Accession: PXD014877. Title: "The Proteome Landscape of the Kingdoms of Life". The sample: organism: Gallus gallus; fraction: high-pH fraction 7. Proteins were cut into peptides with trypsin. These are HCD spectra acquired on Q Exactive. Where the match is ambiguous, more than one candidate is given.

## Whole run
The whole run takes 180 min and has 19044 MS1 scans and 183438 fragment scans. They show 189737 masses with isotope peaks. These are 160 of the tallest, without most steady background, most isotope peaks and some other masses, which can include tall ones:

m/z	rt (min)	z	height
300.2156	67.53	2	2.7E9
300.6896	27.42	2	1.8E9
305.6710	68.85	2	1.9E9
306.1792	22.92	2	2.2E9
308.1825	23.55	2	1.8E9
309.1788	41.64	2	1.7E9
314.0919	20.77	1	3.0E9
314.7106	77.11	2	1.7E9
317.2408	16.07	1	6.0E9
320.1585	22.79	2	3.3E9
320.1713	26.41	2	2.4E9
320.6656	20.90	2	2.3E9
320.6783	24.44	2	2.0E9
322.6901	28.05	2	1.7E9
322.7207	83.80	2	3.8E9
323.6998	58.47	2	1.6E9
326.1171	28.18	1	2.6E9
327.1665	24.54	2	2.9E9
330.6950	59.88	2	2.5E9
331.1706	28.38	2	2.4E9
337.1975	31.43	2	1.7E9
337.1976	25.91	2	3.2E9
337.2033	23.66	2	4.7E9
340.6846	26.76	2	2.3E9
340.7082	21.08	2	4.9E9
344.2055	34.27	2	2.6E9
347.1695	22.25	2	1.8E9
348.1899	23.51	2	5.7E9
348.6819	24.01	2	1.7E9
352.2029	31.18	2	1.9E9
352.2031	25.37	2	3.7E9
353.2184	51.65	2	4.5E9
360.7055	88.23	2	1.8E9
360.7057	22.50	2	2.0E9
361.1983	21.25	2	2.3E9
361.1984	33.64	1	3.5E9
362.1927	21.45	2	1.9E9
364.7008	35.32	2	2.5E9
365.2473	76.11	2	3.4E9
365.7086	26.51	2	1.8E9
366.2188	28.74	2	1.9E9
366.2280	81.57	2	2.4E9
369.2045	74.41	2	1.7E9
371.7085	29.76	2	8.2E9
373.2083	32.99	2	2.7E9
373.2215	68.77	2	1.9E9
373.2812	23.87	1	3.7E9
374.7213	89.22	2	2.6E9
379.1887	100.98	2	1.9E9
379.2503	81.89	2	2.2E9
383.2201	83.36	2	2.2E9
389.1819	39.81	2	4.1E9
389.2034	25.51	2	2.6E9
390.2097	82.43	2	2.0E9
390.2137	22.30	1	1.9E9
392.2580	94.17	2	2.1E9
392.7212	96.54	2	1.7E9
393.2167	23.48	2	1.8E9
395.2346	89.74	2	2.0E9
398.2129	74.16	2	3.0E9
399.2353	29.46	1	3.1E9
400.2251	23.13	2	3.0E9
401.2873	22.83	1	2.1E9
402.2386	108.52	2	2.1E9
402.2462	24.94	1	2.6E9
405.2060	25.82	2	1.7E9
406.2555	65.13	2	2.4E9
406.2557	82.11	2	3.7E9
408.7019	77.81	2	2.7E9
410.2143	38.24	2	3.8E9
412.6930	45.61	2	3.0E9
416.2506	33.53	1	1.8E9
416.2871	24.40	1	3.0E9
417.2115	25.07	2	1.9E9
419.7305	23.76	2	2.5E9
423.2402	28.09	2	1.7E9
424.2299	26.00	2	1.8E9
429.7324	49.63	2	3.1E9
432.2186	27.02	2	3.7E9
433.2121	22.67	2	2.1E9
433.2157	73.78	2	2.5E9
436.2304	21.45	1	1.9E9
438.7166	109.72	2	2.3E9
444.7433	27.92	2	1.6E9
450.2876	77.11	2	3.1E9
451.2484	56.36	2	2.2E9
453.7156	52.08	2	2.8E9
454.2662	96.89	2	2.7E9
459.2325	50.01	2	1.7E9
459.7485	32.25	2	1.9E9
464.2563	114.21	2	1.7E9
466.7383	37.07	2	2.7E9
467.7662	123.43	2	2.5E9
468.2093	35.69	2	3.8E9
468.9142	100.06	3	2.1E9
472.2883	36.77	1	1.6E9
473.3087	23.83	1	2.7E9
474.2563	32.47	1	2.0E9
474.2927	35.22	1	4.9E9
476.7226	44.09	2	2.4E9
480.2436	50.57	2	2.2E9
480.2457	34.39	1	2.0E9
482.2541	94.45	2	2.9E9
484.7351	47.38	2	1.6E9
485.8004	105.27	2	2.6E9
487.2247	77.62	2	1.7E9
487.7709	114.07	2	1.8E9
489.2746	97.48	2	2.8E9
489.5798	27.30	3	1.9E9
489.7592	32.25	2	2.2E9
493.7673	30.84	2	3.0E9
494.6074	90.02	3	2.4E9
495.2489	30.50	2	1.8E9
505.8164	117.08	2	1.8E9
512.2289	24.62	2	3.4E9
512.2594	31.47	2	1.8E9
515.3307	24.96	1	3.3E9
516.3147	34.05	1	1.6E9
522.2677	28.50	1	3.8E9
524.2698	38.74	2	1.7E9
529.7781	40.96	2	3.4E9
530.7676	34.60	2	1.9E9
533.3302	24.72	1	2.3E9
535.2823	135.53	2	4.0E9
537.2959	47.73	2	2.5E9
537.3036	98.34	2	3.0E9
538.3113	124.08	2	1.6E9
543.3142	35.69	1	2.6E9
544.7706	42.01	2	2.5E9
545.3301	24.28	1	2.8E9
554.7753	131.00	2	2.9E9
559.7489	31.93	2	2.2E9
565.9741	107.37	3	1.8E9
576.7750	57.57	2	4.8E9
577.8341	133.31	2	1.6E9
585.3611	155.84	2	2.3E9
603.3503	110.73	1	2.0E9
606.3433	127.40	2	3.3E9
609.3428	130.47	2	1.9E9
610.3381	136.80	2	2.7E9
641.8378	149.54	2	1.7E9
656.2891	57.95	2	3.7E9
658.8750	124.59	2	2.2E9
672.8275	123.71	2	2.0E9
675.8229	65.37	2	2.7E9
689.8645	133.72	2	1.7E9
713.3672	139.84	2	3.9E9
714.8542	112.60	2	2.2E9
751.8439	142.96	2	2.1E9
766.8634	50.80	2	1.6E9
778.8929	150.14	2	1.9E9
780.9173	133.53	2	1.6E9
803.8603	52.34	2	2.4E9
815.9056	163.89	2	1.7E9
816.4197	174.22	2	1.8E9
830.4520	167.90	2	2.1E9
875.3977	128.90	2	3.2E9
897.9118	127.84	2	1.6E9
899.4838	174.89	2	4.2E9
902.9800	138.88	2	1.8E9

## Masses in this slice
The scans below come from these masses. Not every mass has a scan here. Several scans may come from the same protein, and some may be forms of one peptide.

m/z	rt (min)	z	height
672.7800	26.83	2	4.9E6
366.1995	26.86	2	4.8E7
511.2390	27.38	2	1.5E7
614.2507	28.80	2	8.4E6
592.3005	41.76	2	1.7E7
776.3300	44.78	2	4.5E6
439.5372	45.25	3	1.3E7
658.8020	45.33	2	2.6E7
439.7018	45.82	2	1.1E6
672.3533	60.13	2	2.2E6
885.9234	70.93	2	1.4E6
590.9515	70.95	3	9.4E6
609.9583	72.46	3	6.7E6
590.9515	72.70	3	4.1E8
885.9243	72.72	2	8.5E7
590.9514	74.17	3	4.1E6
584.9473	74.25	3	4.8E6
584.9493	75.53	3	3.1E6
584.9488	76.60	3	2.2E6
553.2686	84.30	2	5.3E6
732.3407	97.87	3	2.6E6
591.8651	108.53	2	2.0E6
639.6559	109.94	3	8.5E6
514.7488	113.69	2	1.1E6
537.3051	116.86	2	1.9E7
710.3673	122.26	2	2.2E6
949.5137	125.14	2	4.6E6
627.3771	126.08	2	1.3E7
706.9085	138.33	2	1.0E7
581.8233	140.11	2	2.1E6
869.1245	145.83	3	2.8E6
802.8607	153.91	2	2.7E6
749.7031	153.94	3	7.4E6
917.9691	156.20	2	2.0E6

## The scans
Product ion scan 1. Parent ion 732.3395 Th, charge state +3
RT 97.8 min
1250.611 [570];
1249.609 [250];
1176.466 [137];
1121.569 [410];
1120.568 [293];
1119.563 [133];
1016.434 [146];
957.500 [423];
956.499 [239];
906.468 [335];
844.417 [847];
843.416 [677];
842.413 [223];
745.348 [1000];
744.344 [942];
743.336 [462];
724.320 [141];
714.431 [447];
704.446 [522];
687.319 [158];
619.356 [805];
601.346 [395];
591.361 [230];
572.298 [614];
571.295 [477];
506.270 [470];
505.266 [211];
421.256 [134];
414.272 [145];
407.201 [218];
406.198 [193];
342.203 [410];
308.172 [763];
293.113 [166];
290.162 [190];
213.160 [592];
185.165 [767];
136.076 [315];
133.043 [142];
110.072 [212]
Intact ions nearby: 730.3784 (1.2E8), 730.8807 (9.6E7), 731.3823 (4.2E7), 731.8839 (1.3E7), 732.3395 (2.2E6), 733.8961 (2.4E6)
Suggested sequence: VEDHSGVYEC(cam)IYNTNPVAK (confidence 0.90)
Protein: Basigin (BSG, P17790)
Fragment assignments:
y8: 906.468
Y immonium: 136.076
H immonium: 110.072
b9: 1016.434
y4: 414.272
C(cam) immonium: 133.043
b7: 724.320
b10: 1176.466

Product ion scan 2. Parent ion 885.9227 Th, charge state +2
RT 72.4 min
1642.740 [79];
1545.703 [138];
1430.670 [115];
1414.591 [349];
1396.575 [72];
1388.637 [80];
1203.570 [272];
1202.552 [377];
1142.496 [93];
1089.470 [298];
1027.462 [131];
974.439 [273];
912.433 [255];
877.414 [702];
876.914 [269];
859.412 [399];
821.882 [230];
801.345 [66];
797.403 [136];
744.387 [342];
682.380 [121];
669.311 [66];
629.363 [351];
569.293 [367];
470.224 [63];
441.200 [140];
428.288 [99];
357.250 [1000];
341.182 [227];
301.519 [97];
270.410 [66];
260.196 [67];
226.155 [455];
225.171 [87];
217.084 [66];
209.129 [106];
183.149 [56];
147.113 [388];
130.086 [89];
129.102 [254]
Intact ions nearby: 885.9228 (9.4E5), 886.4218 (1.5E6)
Suggested sequence: KPDEVLDDDDGGSAPLK (confidence 0.99)
Protein: Basigin (BSG, P17790)
Fragment assignments:
y3: 357.250
prec-NH3^2: 877.414
b2: 226.155
y9: 859.412
y1: 147.113
y12: 1202.552
b5: 569.293
y7: 629.363
b14: 1414.591
y8: 744.387
y11: 1089.470
y10: 974.439
prec-H2O^2: 876.914
b8: 912.433
y1-H2O: 129.102
y16^2: 821.882
b3: 341.182
int(PDEV): 441.200
y15: 1545.703
b7: 797.403
b9: 1027.462
b6: 682.380
y14: 1430.670
b2-NH3: 209.129
y4: 428.288
b10: 1142.496
y1-NH3: 130.086
y16: 1642.740
b14-H2O: 1396.575
y2: 260.196
int(PDEVLD): 669.311
b4: 470.224

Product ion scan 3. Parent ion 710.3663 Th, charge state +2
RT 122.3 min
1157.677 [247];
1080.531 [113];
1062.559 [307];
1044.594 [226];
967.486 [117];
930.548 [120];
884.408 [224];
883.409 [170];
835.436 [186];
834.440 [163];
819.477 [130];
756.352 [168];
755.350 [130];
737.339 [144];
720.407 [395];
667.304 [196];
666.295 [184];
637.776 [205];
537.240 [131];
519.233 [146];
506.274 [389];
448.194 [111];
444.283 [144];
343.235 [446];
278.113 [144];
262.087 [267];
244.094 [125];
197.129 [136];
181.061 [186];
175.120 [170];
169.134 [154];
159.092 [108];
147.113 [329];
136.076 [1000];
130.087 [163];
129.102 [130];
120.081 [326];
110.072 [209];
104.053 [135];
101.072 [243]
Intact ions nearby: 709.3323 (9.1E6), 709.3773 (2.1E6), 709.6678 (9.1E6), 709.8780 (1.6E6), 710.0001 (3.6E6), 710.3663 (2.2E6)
Suggested sequence: GNSVDQVTLPSFR (confidence 0.90)
Protein: 28S rRNA (uridine-N(3))-methyltransferase (SPOUT1, A0A1L1RXE7)
Fragment assignments:
y6: 720.407
y4: 506.274
F immonium: 120.081
y9: 1062.559
Q immonium: 101.072
y1: 175.120
y7: 819.477
b11-H2O: 1080.531

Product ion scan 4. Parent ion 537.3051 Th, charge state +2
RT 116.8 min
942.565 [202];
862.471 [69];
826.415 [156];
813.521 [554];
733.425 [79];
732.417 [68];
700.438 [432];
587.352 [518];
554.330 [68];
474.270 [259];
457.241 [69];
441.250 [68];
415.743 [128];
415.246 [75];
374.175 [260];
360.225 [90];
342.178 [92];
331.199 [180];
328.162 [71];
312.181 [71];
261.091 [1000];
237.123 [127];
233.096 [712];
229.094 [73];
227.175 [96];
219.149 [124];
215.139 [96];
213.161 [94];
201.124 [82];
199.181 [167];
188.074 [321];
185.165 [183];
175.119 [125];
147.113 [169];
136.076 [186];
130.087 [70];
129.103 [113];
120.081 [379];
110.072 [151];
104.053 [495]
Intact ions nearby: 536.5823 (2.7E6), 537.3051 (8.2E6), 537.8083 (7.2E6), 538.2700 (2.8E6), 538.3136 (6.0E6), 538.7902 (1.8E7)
Suggested sequence: MELLLNNVK (confidence 0.99)
Protein: tRNA-uridine aminocarboxypropyltransferase (DTWD2, F1P3Y8)
Fragment assignments:
b2: 261.091
a2: 233.096
y7: 813.521
y5: 587.352
M immonium: 104.053
y6: 700.438
b3: 374.175
y4: 474.270
y8: 942.565
y1: 147.113
int(LL-CO): 199.181
y1-H2O: 129.103
int(LL): 227.175
int(LNN): 342.178
y3: 360.225
int(NN): 229.094
int(NNV): 328.162
y1-NH3: 130.087
y4-NH3: 457.241
int(LNNV): 441.250

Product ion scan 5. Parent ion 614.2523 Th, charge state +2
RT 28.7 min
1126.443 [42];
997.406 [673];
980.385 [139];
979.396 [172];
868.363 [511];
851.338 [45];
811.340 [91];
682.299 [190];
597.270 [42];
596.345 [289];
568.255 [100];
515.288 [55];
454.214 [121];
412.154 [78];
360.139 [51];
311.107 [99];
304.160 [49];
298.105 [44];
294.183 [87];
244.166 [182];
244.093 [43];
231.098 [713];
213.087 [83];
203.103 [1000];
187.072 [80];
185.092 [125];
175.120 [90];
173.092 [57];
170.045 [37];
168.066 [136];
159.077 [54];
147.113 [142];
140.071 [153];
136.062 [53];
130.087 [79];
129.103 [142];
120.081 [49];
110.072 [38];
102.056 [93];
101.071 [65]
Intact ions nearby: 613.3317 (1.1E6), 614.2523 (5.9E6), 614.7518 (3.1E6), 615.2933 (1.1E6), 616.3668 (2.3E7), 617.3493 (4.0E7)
Suggested sequence: TEEGENNC(cam)FK (confidence 0.99)
Protein: SLAIN motif-containing protein-like (LOC100859468, A0A8V0YHX2)
Fragment assignments:
a2: 203.103
b2: 231.098
y8: 997.406
y7: 868.363
y5: 682.299
y8-H2O: 979.396
y1-H2O: 129.103
y1: 147.113
y8-NH3: 980.385
y3: 454.214
y4: 568.255
E immonium: 102.056
y6: 811.340
y2: 294.183
b2-H2O: 213.087
int(EG): 187.072
y1-NH3: 130.087
int(EG-CO): 159.077
b3: 360.139
F immonium: 120.081
y7-NH3: 851.338
int(EN): 244.093
y9: 1126.443

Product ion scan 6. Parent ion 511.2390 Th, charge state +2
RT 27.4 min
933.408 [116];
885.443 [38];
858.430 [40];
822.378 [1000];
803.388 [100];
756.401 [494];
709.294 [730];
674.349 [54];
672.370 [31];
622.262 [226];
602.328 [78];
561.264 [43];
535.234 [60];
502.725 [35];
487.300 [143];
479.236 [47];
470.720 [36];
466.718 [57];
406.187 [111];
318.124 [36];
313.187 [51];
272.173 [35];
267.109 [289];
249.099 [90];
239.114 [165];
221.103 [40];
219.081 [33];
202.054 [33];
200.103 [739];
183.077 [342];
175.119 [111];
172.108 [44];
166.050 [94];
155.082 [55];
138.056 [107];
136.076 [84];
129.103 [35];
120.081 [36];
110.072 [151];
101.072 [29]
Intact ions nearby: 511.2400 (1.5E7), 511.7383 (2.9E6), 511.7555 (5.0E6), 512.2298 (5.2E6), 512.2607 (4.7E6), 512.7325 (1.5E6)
Suggested sequence: AQLSSEAC(cam)R (confidence 0.99)
Protein: Selenoprotein F (SELENOF, A0A8V0ZYK4)
Fragment assignments:
y7: 822.378
b2: 200.103
y6: 709.294
b2-NH3: 183.077
y5: 622.262
y8-NH3: 933.408
y3: 406.187
y1: 175.119
y4: 535.234
y8-H2O^2: 466.718
b3: 313.187
a2: 172.108
y2-NH3: 318.124
prec-NH3^2: 502.725
Q immonium: 101.072

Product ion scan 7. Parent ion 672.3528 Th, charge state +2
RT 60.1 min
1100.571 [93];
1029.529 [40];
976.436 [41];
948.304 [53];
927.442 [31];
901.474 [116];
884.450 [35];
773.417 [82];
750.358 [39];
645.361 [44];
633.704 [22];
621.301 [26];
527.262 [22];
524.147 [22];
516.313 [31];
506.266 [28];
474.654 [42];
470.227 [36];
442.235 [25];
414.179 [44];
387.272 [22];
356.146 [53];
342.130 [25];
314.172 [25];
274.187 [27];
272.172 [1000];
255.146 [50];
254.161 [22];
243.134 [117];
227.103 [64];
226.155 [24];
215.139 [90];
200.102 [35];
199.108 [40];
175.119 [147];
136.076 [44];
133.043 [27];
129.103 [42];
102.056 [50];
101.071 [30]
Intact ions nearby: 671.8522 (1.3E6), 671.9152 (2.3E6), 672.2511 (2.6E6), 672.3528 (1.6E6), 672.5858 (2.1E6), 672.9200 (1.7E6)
Suggested sequence: LEAQQQEEIVR selected as M+1 (confidence 0.99)
Protein: Cullin 9 (CUL9, A0A8V0Z6V7)
Fragment assignments:
y1: 175.119
b2: 243.134
y7: 901.474
y9: 1100.571
a2: 215.139
y6: 773.417
E immonium: 102.056
y5: 645.361
y8: 1029.529
y7-NH3: 884.450
y4: 516.313
Q immonium: 101.071
y8-H2O^2: 506.266
y2: 274.187
b3: 314.172
b4: 442.235
y3: 387.272

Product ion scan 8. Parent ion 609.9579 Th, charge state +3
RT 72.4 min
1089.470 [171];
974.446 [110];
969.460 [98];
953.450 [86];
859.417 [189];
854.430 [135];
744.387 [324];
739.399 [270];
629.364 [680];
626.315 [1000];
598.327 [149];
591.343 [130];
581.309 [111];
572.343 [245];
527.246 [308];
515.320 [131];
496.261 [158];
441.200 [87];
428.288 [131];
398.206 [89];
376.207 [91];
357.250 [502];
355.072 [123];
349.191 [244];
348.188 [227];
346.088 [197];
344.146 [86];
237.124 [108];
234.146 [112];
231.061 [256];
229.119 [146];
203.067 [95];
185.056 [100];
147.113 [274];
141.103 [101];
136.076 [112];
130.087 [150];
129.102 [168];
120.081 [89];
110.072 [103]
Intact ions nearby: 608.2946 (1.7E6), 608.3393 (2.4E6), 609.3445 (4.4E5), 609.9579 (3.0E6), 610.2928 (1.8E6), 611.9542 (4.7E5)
Suggested sequence: (cam)-KPDEVLDDDDGGSAPLK (confidence 0.35); else K(cam)PDEVLDDDDGGSAPLK (confidence 0.30); else KPD(cam)EVLDDDDGGSAPLK (confidence 0.10)
Protein: Basigin (BSG, P17790), if the peptide is right
Fragment assignments (top candidate):
b5: 626.315
y7: 629.364
y3: 357.250
y8: 744.387
b4: 527.246
y1: 147.113
b6: 739.399
int(DD): 231.061
y6: 572.343
int(DDD): 346.088
y9: 859.417
y11: 1089.470
y1-H2O: 129.102
y1-NH3: 130.087
int(EV): 229.119
b7: 854.430
y4: 428.288
y5: 515.320
y10: 974.446
b8: 969.460
int(DD-CO): 203.067
b3: 398.206
int(PDEV): 441.200
int(DEV): 344.146

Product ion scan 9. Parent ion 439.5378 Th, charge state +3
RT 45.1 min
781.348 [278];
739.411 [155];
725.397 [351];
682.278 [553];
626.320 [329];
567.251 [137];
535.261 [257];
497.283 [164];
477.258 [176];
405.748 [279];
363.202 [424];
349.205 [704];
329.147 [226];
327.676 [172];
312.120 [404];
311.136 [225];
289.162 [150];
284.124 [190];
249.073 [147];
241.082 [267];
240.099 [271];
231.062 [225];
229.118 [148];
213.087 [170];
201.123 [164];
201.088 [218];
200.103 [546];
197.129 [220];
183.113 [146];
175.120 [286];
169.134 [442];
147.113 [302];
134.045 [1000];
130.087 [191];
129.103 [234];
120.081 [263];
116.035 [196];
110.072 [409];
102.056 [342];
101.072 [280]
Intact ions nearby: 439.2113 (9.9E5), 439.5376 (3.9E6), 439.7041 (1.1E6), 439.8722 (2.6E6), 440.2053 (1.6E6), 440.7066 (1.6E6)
Suggested sequence: RKPDEVLDDDD (confidence 0.99)
Protein: Basigin (BSG, P17790)
Fragment assignments:
y1: 134.045
b6^2: 363.202
b6: 725.397
E immonium: 102.056
b5: 626.320
y2-H2O: 231.062
y1-H2O: 116.035
b8^2: 477.258
b4: 497.283
y2: 249.073

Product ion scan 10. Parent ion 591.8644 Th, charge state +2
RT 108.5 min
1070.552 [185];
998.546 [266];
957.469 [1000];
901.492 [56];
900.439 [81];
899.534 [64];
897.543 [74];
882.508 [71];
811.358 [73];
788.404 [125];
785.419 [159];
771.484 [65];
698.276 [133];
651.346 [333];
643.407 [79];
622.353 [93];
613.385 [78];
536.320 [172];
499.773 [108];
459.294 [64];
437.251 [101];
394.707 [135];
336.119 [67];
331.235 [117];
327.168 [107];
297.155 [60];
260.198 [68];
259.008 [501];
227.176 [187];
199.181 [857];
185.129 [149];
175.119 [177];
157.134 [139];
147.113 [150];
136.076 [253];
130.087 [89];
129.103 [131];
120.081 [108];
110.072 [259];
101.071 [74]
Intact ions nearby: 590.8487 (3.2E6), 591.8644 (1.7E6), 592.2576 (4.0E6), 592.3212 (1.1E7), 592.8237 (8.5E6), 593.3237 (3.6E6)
Suggested sequence: ALVQQAGLAALK (confidence 0.98)
Protein: Cullin 9 (CUL9, A0A8V0Z6V7)
Fragment assignments:
b7-NH3: 651.346
y1: 147.113
b2: 185.129
a2: 157.134
y1-H2O: 129.103
y3: 331.235
y1-NH3: 130.087
Q immonium: 101.071
y9-NH3: 882.508
y2: 260.198
y9: 899.534

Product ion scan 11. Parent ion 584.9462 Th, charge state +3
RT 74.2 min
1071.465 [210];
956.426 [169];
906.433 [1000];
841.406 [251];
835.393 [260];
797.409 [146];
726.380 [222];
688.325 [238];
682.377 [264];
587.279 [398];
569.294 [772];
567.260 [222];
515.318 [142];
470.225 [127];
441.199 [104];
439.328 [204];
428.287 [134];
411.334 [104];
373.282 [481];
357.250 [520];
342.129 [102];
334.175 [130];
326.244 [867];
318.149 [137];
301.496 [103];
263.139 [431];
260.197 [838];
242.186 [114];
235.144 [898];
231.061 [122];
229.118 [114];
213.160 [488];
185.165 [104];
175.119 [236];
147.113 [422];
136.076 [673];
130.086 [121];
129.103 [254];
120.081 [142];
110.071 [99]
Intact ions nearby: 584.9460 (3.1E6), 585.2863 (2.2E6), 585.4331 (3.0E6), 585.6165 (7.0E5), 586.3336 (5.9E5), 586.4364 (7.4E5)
Relative to scan 2, this peptide measures about 18.01 Da lighter. The peaks in common include that scan's b4, b5, b6, b7, y1, y2, y3 and y4. Moved by the same mass: scan 2's y8 to 726.380, y9 to 841.406, y10 to 956.426, y11 to 1071.465.
Suggested sequence: KPDEVLDDDD(-h2o)GGSAPLK (confidence 0.75); else KPDEVLDDD(-h2o)DGGSAPLK (confidence 0.05)
Protein: Basigin (BSG, P17790), if the peptide is right
Fragment assignments (top candidate):
y2: 260.197
b5: 569.294
y3: 357.250
y1: 147.113
b6: 682.377
y1-H2O: 129.103
y9: 841.406
y8: 726.380
y11: 1071.465
y10: 956.426
b7: 797.409
y5: 515.318
y4: 428.287
b4: 470.225
y1-NH3: 130.086
y2-H2O: 242.186
int(PDEV): 441.199
int(PDE): 342.129

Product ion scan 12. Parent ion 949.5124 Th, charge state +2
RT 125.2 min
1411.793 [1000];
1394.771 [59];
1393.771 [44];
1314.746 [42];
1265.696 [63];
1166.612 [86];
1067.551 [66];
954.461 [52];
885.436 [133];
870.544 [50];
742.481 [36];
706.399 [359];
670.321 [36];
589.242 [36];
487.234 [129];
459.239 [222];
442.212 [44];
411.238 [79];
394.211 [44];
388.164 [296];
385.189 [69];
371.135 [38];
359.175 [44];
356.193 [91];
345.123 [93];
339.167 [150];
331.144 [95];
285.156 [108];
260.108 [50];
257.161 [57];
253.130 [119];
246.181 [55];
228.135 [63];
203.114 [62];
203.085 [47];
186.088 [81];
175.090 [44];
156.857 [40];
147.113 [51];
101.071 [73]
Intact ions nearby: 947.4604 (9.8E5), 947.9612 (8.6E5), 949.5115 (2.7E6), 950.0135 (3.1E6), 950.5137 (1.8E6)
Suggested sequence: AMQGVPGGSSGVQNGLLVVK (confidence 0.90)
Protein: Cullin 9 (CUL9, A0A8V0Z6V7)
Fragment assignments:
y15: 1411.793
y15^2: 706.399
b4: 388.164
a5: 459.239
b5: 487.234
int(QGV): 285.156
b3: 331.144
int(QG): 186.088
Q immonium: 101.071
int(VQ): 228.135
y15-NH3: 1394.771
y2: 246.181
y1: 147.113
int(MQ): 260.108
y8: 870.544
b2: 203.085
y15-H2O: 1393.771
a2: 175.090
y14: 1314.746
b4-NH3: 371.135
y7: 742.481

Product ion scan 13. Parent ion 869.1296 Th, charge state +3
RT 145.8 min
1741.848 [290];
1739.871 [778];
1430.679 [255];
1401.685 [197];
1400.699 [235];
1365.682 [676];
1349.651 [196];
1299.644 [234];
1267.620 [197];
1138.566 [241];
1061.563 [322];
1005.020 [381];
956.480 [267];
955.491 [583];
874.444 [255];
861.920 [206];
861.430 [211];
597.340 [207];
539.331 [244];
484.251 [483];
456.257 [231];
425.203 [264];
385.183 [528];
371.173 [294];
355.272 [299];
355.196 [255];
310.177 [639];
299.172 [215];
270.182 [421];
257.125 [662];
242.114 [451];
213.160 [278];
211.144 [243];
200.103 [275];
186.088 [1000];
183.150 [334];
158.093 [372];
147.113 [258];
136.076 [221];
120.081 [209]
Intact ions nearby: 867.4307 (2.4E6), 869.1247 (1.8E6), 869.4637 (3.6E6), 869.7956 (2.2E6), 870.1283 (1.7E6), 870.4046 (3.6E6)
Suggested sequence: NAAQVLVGIPLETGQK(cam)QYNVDYK (confidence 0.65)
Protein: COP9 signalosome complex subunit 4 (cops4, Q6P0H6, Danio rerio), if the peptide is right
Fragment assignments:
b2: 186.088
y14: 1739.871
b3: 257.125
y2: 310.177
y16^2: 955.491
b4: 385.183
b5: 484.251
int(LVG): 270.182
y17^2: 1005.020
a2: 158.093
int(IP-CO): 183.150
y18^2: 1061.563
int(VL): 213.160
int(AQ): 200.103
y3: 425.203
y1: 147.113
int(IP): 211.144
y11: 1400.699
y10: 1299.644
a5: 456.257
Y immonium: 136.076
int(AQV): 299.172
y14-H2O^2: 861.430
b6: 597.340
y14-NH3^2: 861.920

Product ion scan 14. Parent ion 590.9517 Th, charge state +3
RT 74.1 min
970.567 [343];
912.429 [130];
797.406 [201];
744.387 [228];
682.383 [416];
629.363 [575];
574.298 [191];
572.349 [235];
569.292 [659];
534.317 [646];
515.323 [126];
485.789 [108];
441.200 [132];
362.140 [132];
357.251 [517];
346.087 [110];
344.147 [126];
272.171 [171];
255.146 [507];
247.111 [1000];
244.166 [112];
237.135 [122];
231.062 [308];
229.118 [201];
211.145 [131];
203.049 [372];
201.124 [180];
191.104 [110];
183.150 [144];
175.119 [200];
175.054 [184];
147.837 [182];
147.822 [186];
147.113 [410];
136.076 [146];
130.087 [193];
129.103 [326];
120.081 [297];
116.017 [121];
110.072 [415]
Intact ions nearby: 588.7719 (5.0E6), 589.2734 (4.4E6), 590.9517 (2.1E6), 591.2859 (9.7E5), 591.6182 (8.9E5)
The same neutral mass as scan 2, at another charge, but 2 min later. The peaks in common include that scan's b5, b6, b7, b8, y1, y3, y7 and y8.
Suggested sequence: KPDEVLDDDDGGSAPLK (confidence 0.99)
Protein: Basigin (BSG, P17790)
Fragment assignments:
b5: 569.292
y7: 629.363
y3: 357.251
b6: 682.383
y1: 147.113
y1-H2O: 129.103
y6: 572.349
y8: 744.387
b7: 797.406
y1-NH3: 130.087
int(PDEV): 441.200
b8: 912.429
int(DEV): 344.147
y5: 515.323
int(DDD): 346.087

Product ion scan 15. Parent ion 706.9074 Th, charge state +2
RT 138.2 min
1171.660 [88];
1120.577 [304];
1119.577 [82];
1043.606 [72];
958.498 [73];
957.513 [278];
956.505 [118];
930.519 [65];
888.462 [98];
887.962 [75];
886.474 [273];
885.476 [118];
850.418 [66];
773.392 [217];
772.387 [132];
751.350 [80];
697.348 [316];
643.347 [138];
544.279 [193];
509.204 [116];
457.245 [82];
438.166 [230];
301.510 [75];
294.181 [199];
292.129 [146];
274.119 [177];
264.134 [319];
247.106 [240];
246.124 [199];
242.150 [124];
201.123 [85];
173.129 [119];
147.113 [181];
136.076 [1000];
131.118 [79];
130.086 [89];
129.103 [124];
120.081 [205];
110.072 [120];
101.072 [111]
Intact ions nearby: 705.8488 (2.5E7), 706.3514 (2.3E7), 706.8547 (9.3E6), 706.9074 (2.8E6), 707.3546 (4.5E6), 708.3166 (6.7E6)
Suggested sequence: LQQLNIDITNIK (confidence 0.90)
Protein: glycerol kinase (GK2, A0A8V0X4V1)
Fragment assignments:
y1: 147.113
b2: 242.150
y1-H2O: 129.103
Q immonium: 101.072
y1-NH3: 130.086
y10: 1171.660
y8-NH3^2: 457.245
y9: 1043.606
y8: 930.519

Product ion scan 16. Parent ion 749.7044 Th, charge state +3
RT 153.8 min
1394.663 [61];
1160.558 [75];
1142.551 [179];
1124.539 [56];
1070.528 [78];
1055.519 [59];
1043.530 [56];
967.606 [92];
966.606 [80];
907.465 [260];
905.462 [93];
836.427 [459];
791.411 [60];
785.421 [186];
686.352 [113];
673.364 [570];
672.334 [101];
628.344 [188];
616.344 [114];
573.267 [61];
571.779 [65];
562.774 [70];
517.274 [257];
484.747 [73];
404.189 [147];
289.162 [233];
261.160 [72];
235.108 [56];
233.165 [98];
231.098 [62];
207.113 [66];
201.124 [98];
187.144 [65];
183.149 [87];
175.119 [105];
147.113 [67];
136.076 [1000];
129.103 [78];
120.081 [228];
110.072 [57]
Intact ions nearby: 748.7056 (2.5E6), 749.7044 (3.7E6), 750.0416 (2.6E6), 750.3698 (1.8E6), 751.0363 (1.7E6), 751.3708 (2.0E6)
Suggested sequence: ETDRLINSGSAHPHGVC(cam)QLR (confidence 0.25); else WKGWNMRAFADVTLHGTEK (confidence 0.10)
Protein: Heparan-alpha-glucosaminide N-acetyltransferase (HGSNAT, A0A287BLY5, Sus scrofa), if the peptide is right
Fragment assignments (top candidate):
b16^2: 836.427
y1: 175.119
b9-H2O^2: 484.747
b2: 231.098
b10-H2O: 1055.519
H immonium: 110.072

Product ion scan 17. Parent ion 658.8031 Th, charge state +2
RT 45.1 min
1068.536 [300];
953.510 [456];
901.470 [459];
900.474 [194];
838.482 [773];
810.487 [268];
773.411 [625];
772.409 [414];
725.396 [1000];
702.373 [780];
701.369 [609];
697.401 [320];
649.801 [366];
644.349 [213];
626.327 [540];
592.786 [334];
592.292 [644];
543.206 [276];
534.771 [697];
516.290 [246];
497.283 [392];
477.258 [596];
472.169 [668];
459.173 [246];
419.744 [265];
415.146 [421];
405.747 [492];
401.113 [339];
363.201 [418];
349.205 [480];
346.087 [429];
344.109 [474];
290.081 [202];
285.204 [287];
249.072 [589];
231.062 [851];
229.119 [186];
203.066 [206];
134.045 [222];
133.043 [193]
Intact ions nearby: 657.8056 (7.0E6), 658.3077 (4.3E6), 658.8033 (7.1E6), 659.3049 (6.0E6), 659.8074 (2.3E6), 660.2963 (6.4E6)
Same neutral mass as scan 9, at another charge and at about the same time. The peaks in common include scan 9's b4, b5, b6, b6^2, b8^2, y1 and y2.
Suggested sequence: RKPDEVLDDDD (confidence 0.99)
Protein: Basigin (BSG, P17790)
Fragment assignments:
b6: 725.396
y2-H2O: 231.062
b7: 838.482
b9^2: 534.771
b8^2: 477.258
y2: 249.072
b5: 626.327
b8: 953.510
y3-H2O: 346.087
b6^2: 363.201
b4: 497.283
prec-H2O^2: 649.801
a6: 697.401
b9: 1068.536
b2: 285.204
a7: 810.487
b7^2: 419.744
int(LDDD): 459.173
y1: 134.045
int(EV): 229.119

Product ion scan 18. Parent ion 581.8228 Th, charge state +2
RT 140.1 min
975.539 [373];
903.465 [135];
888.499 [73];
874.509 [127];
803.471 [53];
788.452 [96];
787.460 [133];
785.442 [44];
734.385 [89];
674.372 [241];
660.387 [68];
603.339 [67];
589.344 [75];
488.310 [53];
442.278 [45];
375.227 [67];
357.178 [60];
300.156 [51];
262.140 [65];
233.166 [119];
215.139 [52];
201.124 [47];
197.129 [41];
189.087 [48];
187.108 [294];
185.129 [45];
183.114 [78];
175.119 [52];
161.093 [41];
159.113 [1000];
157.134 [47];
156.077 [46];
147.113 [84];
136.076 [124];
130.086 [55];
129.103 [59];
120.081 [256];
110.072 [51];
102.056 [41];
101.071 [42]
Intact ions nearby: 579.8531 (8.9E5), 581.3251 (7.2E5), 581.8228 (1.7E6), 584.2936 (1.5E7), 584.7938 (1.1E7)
Suggested sequence: no peptide assigned

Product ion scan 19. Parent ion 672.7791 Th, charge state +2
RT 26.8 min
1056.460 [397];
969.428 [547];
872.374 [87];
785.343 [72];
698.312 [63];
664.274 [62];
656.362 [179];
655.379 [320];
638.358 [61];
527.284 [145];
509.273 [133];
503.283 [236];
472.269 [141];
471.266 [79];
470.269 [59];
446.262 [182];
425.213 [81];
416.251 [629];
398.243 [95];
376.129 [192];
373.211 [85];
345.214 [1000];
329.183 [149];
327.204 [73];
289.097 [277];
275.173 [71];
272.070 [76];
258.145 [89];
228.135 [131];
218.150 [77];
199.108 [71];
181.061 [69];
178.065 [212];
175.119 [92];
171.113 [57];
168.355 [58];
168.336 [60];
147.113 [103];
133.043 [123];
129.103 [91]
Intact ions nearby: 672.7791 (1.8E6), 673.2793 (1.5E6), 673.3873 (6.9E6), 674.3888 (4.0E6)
Suggested sequence: C(cam)QSPSSSADYSR (confidence 0.99)
Protein: SLAIN motif-containing protein-like (LOC100859468, A0A8V0YHX2)
Fragment assignments:
y9: 969.428
y10: 1056.460
b2: 289.097
b3: 376.129
a1: 133.043
y1: 175.119
y8: 872.374
y3: 425.213
b2-NH3: 272.070
y7: 785.343
y6: 698.312

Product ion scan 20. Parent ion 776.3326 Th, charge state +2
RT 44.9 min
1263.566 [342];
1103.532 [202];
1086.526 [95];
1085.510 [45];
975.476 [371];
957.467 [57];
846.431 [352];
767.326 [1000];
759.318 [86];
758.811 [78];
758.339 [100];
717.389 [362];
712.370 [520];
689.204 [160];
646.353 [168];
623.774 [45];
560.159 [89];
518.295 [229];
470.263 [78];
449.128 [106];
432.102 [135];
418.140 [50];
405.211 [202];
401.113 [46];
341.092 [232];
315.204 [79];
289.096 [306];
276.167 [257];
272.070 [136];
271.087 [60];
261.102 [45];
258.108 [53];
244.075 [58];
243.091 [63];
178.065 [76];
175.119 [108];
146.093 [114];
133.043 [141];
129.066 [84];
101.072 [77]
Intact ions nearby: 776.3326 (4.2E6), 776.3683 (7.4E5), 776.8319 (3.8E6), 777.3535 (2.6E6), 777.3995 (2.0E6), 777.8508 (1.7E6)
Suggested sequence: QC(cam)C(cam)QEEAQLETR (confidence 0.99)
Protein: Selenoprotein F (SELENOF, A0A8V0ZYK4)
Fragment assignments:
prec-H2O^2: 767.326
y8: 975.476
y6: 717.389
y7: 846.431
y10: 1263.566
b2: 289.096
y2: 276.167
y4: 518.295
y3: 405.211
y9: 1103.532
y5: 646.353
b5-NH3: 689.204
C(cam) immonium: 133.043
b2-NH3: 272.070
b3-NH3: 432.102
y1: 175.119
b3: 449.128
b4-NH3: 560.159
a1: 101.072
b2-H2O: 271.087
y8-H2O: 957.467
int(QE): 258.108
int(C(cam)QE): 418.140
y10-NH3^2: 623.774
a2: 261.102

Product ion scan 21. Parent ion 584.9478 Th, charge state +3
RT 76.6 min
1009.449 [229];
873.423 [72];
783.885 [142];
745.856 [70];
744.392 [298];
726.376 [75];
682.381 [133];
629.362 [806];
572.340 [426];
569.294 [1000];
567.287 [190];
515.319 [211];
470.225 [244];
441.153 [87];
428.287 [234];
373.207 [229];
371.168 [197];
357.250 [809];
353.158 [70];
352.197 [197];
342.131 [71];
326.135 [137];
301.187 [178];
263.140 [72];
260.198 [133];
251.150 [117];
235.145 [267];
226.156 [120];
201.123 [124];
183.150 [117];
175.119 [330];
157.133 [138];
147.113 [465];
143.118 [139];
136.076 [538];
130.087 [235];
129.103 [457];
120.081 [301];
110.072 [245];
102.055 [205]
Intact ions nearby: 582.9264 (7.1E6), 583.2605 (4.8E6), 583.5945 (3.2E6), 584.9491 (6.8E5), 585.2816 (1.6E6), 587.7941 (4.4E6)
Suggested sequence: KPDEVLDDD(-h2o)DGGSAPLK (confidence 0.30); else KPDEVLD(-h2o)DDDGGSAPLK (confidence 0.30); else KPDEVLDD(-h2o)DDGGSAPLK (confidence 0.30)
Protein: Basigin (BSG, P17790)
Fragment assignments (top candidate):
b5: 569.294
y3: 357.250
y7: 629.362
y1: 147.113
y1-H2O: 129.103
y6: 572.340
y8: 744.392
b4: 470.225
y1-NH3: 130.087
y4: 428.287
b9: 1009.449
y5: 515.319
E immonium: 102.055
y2: 260.198
b6: 682.381
b2: 226.156
y8-H2O: 726.376
int(PDE): 342.131

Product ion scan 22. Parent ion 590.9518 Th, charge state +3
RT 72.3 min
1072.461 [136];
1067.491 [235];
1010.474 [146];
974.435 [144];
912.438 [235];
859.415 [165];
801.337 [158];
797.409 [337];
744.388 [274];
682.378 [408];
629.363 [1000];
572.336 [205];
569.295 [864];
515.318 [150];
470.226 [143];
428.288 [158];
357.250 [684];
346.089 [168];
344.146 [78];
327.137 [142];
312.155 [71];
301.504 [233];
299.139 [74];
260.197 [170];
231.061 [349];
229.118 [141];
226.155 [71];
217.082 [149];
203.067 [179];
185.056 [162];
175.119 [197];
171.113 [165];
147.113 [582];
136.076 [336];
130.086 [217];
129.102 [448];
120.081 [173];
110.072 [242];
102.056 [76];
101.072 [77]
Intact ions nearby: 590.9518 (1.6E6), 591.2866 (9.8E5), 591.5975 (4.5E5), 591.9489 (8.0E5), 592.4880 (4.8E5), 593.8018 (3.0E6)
The same precursor as scan 14, but 2 min earlier. Shared peaks include scan 14's b7, b8, y1, y3, y5, y6, y7 and y8.
Suggested sequence: KPDEVLDDDDGGSAPLK (confidence 0.99)
Protein: Basigin (BSG, P17790)
Fragment assignments:
y7: 629.363
b5: 569.295
y3: 357.250
y1: 147.113
y1-H2O: 129.102
b6: 682.378
int(DD): 231.061
b7: 797.409
y8: 744.388
b8: 912.438
y1-NH3: 130.086
y6: 572.336
int(DD-CO): 203.067
y2: 260.197
int(DDD): 346.089
y9: 859.415
y4: 428.288
y5: 515.318
y10: 974.435
b4: 470.226
int(EV): 229.118
int(DEV): 344.146
E immonium: 102.056
b2: 226.155

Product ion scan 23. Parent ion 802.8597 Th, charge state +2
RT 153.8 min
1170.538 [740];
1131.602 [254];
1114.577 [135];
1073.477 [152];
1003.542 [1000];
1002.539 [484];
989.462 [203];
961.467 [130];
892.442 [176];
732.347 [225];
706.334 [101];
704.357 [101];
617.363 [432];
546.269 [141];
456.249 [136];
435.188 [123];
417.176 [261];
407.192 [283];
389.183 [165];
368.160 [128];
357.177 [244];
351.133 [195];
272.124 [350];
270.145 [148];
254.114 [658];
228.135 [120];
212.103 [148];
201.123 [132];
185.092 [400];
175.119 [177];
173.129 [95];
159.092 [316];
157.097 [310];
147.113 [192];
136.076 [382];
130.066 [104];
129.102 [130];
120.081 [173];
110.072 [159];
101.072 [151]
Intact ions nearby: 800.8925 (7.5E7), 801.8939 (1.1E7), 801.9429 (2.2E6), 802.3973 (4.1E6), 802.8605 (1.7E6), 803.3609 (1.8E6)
Suggested sequence: SPSYPPVDHWAWY (confidence 0.85)
Protein: Basigin (BSG, P17790)
Fragment assignments:
y9: 1170.538
b3-H2O: 254.114
b2: 185.092
Y immonium: 136.076
b3: 272.124
W immonium: 159.092
a2: 157.097
a4: 407.192
b4-H2O: 417.176
int(PPVDHW): 732.347
H immonium: 110.072
y8: 1073.477
int(PPVDH): 546.269
y2: 368.160
b4: 435.188
int(PVDHWA): 706.334

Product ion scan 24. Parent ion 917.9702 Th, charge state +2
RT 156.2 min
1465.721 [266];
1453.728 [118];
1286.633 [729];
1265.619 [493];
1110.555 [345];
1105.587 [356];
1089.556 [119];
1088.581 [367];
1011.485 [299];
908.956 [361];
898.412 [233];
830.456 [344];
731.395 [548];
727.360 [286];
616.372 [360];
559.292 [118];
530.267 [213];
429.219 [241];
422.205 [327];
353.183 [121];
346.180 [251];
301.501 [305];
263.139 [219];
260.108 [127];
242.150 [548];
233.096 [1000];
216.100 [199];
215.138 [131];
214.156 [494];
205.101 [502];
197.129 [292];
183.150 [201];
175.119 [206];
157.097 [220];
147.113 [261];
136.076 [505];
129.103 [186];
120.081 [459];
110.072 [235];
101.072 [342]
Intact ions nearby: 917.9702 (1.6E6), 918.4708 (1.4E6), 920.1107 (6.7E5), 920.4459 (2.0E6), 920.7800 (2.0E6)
Suggested sequence: QIQSLC(cam)FQVN(deam)NLLEK (confidence 0.95); else QIQSLC(cam)FQVNN(deam)LLEK (confidence 0.05)
Protein: COP9 signalosome complex subunit 4 (cops4, Q6P0H6, Danio rerio)
Fragment assignments (top candidate):
b2: 242.150
y6: 731.395
a2: 214.156
y10: 1265.619
F immonium: 120.081
prec-H2O^2: 908.956
y5: 616.372
y9: 1105.587
y7: 830.456
a1: 101.072
y12: 1465.721
y1: 147.113
int(QS): 216.100
y1-H2O: 129.103
b3-NH3: 353.183

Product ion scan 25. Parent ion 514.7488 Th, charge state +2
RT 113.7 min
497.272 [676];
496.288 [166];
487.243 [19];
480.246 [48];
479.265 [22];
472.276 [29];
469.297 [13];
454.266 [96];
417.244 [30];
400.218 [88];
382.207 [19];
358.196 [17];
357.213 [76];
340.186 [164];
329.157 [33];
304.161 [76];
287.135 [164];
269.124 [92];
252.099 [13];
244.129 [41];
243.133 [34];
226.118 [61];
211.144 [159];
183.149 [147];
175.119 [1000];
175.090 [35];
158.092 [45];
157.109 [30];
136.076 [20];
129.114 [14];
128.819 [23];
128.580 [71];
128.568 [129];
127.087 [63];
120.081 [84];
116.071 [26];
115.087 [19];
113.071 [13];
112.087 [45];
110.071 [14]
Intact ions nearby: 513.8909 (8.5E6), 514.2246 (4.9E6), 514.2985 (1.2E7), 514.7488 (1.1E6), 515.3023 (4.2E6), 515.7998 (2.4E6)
Suggested sequence: unknown

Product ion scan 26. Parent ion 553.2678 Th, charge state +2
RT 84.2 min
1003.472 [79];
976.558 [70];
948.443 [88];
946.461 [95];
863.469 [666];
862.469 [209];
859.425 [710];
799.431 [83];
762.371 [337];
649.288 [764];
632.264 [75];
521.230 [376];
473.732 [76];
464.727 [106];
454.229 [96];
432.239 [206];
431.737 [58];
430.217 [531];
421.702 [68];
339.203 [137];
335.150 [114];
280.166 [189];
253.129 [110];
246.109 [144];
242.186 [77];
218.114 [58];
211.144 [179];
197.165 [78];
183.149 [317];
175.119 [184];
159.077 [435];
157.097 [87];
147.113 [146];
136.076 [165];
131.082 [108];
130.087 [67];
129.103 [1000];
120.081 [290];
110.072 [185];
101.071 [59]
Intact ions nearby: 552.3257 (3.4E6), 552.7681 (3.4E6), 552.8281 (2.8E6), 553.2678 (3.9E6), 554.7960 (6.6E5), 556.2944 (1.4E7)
Suggested sequence: TGSPLQWC(cam)R selected as M+1 (confidence 0.99)
Protein: SLAIN motif-containing protein-like (LOC100859468, A0A8V0YHX2)
Fragment assignments:
y4: 649.288
y6: 859.425
y6^2: 430.217
b2: 159.077
y3: 521.230
y5: 762.371
int(PL-CO): 183.149
y1: 175.119
int(PL): 211.144
b3: 246.109
int(PLQ): 339.203
y2: 335.150
a2: 131.082
y7-H2O^2: 464.727
y7: 946.461
y8: 1003.472
y7^2: 473.732
y4-NH3: 632.264
y6-NH3^2: 421.702
Q immonium: 101.071
a3: 218.114

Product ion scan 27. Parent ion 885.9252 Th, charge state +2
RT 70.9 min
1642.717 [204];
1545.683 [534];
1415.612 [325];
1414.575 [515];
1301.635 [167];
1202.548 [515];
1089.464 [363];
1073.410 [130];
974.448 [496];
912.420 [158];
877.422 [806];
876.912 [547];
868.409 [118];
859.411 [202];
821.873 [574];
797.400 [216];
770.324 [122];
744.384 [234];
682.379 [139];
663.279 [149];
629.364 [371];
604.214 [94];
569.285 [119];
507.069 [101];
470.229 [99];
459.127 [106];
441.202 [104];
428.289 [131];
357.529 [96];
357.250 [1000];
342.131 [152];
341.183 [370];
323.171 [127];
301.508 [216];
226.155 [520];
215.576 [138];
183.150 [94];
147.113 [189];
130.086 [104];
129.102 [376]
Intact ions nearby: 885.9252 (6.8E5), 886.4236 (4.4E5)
Same neutral mass as scan 22, at another charge. Recurring here: that scan's b8, y1, y3, y4, y7, y8, y9 and y10.
Suggested sequence: KPDEVLDDDDGGSAPLK (confidence 0.99)
Protein: Basigin (BSG, P17790)
Fragment assignments:
y3: 357.250
prec-NH3^2: 877.422
y16^2: 821.873
prec-H2O^2: 876.912
y15: 1545.683
b2: 226.155
y12: 1202.548
b14: 1414.575
y10: 974.448
y1-H2O: 129.102
y7: 629.364
b3: 341.183
y11: 1089.464
y8: 744.384
b7: 797.400
y16: 1642.717
y9: 859.411
y1: 147.113
y13: 1301.635
b8: 912.420
int(PDE): 342.131
b13-H2O^2: 663.279
b6: 682.379
y4: 428.289
b3-H2O: 323.171
b5: 569.285
y1-NH3: 130.086
b4: 470.229

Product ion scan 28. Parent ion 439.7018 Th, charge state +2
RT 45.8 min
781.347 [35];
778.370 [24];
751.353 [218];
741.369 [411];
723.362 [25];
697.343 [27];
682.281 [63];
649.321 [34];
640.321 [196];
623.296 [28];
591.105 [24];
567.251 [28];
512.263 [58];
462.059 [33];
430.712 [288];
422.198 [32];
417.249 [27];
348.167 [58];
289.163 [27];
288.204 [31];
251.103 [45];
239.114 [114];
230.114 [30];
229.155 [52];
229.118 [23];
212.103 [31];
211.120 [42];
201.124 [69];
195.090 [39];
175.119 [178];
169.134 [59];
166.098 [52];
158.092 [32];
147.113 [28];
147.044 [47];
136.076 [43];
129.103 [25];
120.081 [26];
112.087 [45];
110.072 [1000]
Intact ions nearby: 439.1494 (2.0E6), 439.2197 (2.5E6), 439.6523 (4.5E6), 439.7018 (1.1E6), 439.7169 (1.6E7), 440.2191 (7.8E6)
Suggested sequence: no reliable match

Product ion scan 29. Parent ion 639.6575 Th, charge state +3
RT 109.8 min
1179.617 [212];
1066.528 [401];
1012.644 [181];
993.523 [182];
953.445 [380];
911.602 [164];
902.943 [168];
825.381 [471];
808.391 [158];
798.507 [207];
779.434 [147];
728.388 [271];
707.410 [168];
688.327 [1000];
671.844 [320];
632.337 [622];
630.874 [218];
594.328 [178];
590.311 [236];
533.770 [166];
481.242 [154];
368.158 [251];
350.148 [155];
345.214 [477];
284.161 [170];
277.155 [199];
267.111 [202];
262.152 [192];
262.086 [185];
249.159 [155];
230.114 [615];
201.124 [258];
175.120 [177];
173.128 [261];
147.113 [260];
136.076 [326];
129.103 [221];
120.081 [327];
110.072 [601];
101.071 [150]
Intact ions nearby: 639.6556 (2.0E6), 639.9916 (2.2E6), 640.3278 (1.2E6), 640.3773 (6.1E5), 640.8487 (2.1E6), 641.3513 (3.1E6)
Suggested sequence: ISTC(cam)LYIIQHPAEESR (confidence 0.99)
Protein: tRNA-uridine aminocarboxypropyltransferase (DTWD2, F1P3Y8)
Fragment assignments:
y6: 688.327
H immonium: 110.072
y7: 825.381
y9: 1066.528
y8: 953.445
Y immonium: 136.076
y11^2: 671.844
y12^2: 728.388
a2: 173.128
b2: 201.124
y10^2: 590.311
y10: 1179.617
int(LY): 277.155
y2: 262.152
int(TC(cam)): 262.086
y1: 175.120
b3-H2O: 284.161
y9^2: 533.770
int(LY-CO): 249.159
Q immonium: 101.071

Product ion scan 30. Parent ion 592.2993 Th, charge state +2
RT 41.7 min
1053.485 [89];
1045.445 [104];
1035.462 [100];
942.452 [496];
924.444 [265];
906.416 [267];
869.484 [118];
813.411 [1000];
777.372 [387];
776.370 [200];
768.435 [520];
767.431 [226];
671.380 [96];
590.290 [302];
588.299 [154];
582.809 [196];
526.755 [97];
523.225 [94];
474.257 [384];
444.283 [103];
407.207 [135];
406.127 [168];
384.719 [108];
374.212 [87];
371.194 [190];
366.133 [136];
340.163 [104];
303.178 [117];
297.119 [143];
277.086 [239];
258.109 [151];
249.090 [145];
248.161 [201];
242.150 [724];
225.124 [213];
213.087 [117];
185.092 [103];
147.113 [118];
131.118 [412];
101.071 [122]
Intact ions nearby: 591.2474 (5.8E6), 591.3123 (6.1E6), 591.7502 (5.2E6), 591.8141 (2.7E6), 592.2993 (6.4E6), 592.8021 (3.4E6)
Suggested sequence: LQEPQNPETK (confidence 0.99)
Protein: 28S rRNA (uridine-N(3))-methyltransferase (SPOUT1, A0A1L1RXE7)
Fragment assignments:
y7: 813.411
b2: 242.150
y8: 942.452
y4: 474.257
y8-H2O: 924.444
b2-NH3: 225.124
y2: 248.161
b3: 371.194
y5: 588.299
int(QE): 258.109
y7^2: 407.207
Q immonium: 101.071
y1: 147.113
int(PQN): 340.163
y9-H2O^2: 526.755
y9-NH3: 1053.485

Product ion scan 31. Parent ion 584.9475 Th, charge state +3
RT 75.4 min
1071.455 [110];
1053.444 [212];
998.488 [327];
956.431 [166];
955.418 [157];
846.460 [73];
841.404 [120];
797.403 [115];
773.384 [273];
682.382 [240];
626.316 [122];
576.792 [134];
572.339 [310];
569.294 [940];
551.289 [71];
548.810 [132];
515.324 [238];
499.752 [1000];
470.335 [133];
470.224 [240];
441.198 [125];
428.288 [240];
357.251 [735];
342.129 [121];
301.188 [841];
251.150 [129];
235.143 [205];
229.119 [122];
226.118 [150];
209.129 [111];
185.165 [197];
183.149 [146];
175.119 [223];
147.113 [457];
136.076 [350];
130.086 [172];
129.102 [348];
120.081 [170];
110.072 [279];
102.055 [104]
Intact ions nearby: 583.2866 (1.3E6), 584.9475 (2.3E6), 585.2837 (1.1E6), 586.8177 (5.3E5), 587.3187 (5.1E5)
Suggested sequence: KPDEVLDDD(-h2o)DGGSAPLK (confidence 0.40); else KPDEVLDDDD(-h2o)GGSAPLK (confidence 0.40); else KPDEVLDD(-h2o)DDGGSAPLK (confidence 0.05)
Protein: Basigin (BSG, P17790)
Fragment assignments (top candidate):
b5: 569.294
y3: 357.251
y1: 147.113
y1-H2O: 129.102
y6: 572.339
b4: 470.224
b6: 682.382
y4: 428.288
y5: 515.324
y11-H2O: 1053.444
y1-NH3: 130.086
y10: 956.431
int(PDEV): 441.198
int(EV): 229.119
int(PDE): 342.129
y9: 841.404
b7: 797.403
b2-NH3: 209.129
y11: 1071.455
E immonium: 102.055
b5-H2O: 551.289

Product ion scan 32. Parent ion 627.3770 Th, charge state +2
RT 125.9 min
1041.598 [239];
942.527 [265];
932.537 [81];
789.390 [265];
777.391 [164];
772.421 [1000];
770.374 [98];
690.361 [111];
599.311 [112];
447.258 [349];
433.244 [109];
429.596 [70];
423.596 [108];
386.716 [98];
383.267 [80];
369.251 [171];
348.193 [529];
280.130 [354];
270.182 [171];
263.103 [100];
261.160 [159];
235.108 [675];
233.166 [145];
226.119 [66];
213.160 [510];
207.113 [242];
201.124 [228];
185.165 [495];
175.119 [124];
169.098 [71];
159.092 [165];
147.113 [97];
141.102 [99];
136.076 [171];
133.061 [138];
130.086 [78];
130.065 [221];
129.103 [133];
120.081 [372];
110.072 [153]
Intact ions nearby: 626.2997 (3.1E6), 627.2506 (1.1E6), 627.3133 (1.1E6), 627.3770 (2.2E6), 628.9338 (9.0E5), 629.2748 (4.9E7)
Suggested sequence: VLVGIPLETGQK (confidence 0.99)
Protein: COP9 signalosome complex subunit 4 (cops4, Q6P0H6, Danio rerio) (or a close relative)
Fragment assignments:
y7: 772.421
b2: 213.160
a2: 185.165
y9: 942.527
y10: 1041.598
int(LVG): 270.182
b4: 369.251
y1-H2O: 129.103
y4: 433.244
y7^2: 386.716
y1: 147.113
int(LVGI): 383.267
y1-NH3: 130.086

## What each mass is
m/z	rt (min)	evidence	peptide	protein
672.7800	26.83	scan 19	C(cam)QSPSSSADYSR	SLAIN motif-containing protein-like (A0A8V0YHX2)
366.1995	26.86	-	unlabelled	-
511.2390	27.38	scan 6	AQLSSEAC(cam)R	SELENOF
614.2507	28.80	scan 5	TEEGENNC(cam)FK	SLAIN motif-containing protein-like (A0A8V0YHX2)
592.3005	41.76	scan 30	LQEPQNPETK	SPOUT1
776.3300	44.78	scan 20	QC(cam)C(cam)QEEAQLETR	SELENOF
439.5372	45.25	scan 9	RKPDEVLDDDD	BSG
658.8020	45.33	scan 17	RKPDEVLDDDD	BSG
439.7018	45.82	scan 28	unlabelled	-
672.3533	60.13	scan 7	LEAQQQEEIVR selected as M+1	CUL9
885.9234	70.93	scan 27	KPDEVLDDDDGGSAPLK	BSG
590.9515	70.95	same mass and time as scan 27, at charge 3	KPDEVLDDDDGGSAPLK	BSG
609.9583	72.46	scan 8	(cam)-KPDEVLDDDDGGSAPLK (only a guess)	BSG, if the peptide is right
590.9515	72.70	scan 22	KPDEVLDDDDGGSAPLK	BSG
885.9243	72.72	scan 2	KPDEVLDDDDGGSAPLK	BSG
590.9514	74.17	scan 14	KPDEVLDDDDGGSAPLK	BSG
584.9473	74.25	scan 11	KPDEVLDDDD(-h2o)GGSAPLK (uncertain)	BSG, if the peptide is right
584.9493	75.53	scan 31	KPDEVLDDD(-h2o)DGGSAPLK (site uncertain)	BSG
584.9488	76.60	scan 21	KPDEVLDDD(-h2o)DGGSAPLK (site uncertain)	BSG
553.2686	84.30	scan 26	TGSPLQWC(cam)R selected as M+1	SLAIN motif-containing protein-like (A0A8V0YHX2)
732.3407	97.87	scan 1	VEDHSGVYEC(cam)IYNTNPVAK	BSG
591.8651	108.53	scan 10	ALVQQAGLAALK	CUL9
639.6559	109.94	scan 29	ISTC(cam)LYIIQHPAEESR	DTWD2
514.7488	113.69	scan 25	unlabelled	-
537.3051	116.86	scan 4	MELLLNNVK	DTWD2
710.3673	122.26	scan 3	GNSVDQVTLPSFR	SPOUT1
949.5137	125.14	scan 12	AMQGVPGGSSGVQNGLLVVK	CUL9
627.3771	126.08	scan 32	VLVGIPLETGQK	cops4 (or a close relative)
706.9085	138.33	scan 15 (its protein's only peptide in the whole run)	LQQLNIDITNIK	GK2 (rests on one peptide)
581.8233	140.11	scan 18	unlabelled	-
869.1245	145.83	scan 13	NAAQVLVGIPLETGQK(cam)QYNVDYK (uncertain)	cops4, if the peptide is right
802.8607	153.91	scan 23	SPSYPPVDHWAWY	BSG
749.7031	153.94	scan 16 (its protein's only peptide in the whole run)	ETDRLINSGSAHPHGVC(cam)QLR (only a guess)	HGSNAT, if the peptide is right (rests on one peptide)
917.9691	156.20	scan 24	QIQSLC(cam)FQVN(deam)NLLEK (site uncertain)	cops4

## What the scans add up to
- Scans 1, 2, 9, 14, 17, 21, 22, 23, 27 and 31: 4 peptides of Basigin (BSG, P17790). These scans cover residues 202-220, 252-264 and 354-371 of its 388 residues. Scans 8 and 11 may belong here too.
- Scans 3 and 30: 2 peptides of 28S rRNA (uridine-N(3))-methyltransferase (SPOUT1, A0A1L1RXE7). These scans cover residues 323-332 and 385-397 of its 470 residues.
- Scans 4 and 29: 2 peptides of tRNA-uridine aminocarboxypropyltransferase (DTWD2, F1P3Y8). These scans cover residues 59-74 and 256-264 of its 265 residues.
- Scans 5, 19 and 26: 3 peptides of SLAIN motif-containing protein-like (LOC100859468, A0A8V0YHX2). These scans cover residues 127-136, 251-259 and 447-458 of its 657 residues.
- Scans 6 and 20: 2 peptides of Selenoprotein F (SELENOF, A0A8V0ZYK4). These scans cover residues 65-73 and 103-114 of its 184 residues.
- Scans 7, 10 and 12: 3 peptides of Cullin 9 (CUL9, A0A8V0Z6V7). These scans cover residues 393-403, 648-659 and 710-729 of its 2366 residues.
- Scans 24 and 32: 2 peptides of COP9 signalosome complex subunit 4 (cops4, Q6P0H6, Danio rerio). These scans cover residues 126-137 and 373-387 of its 406 residues. 1 of the peptides could also come from a close relative. Scan 13 may belong here too.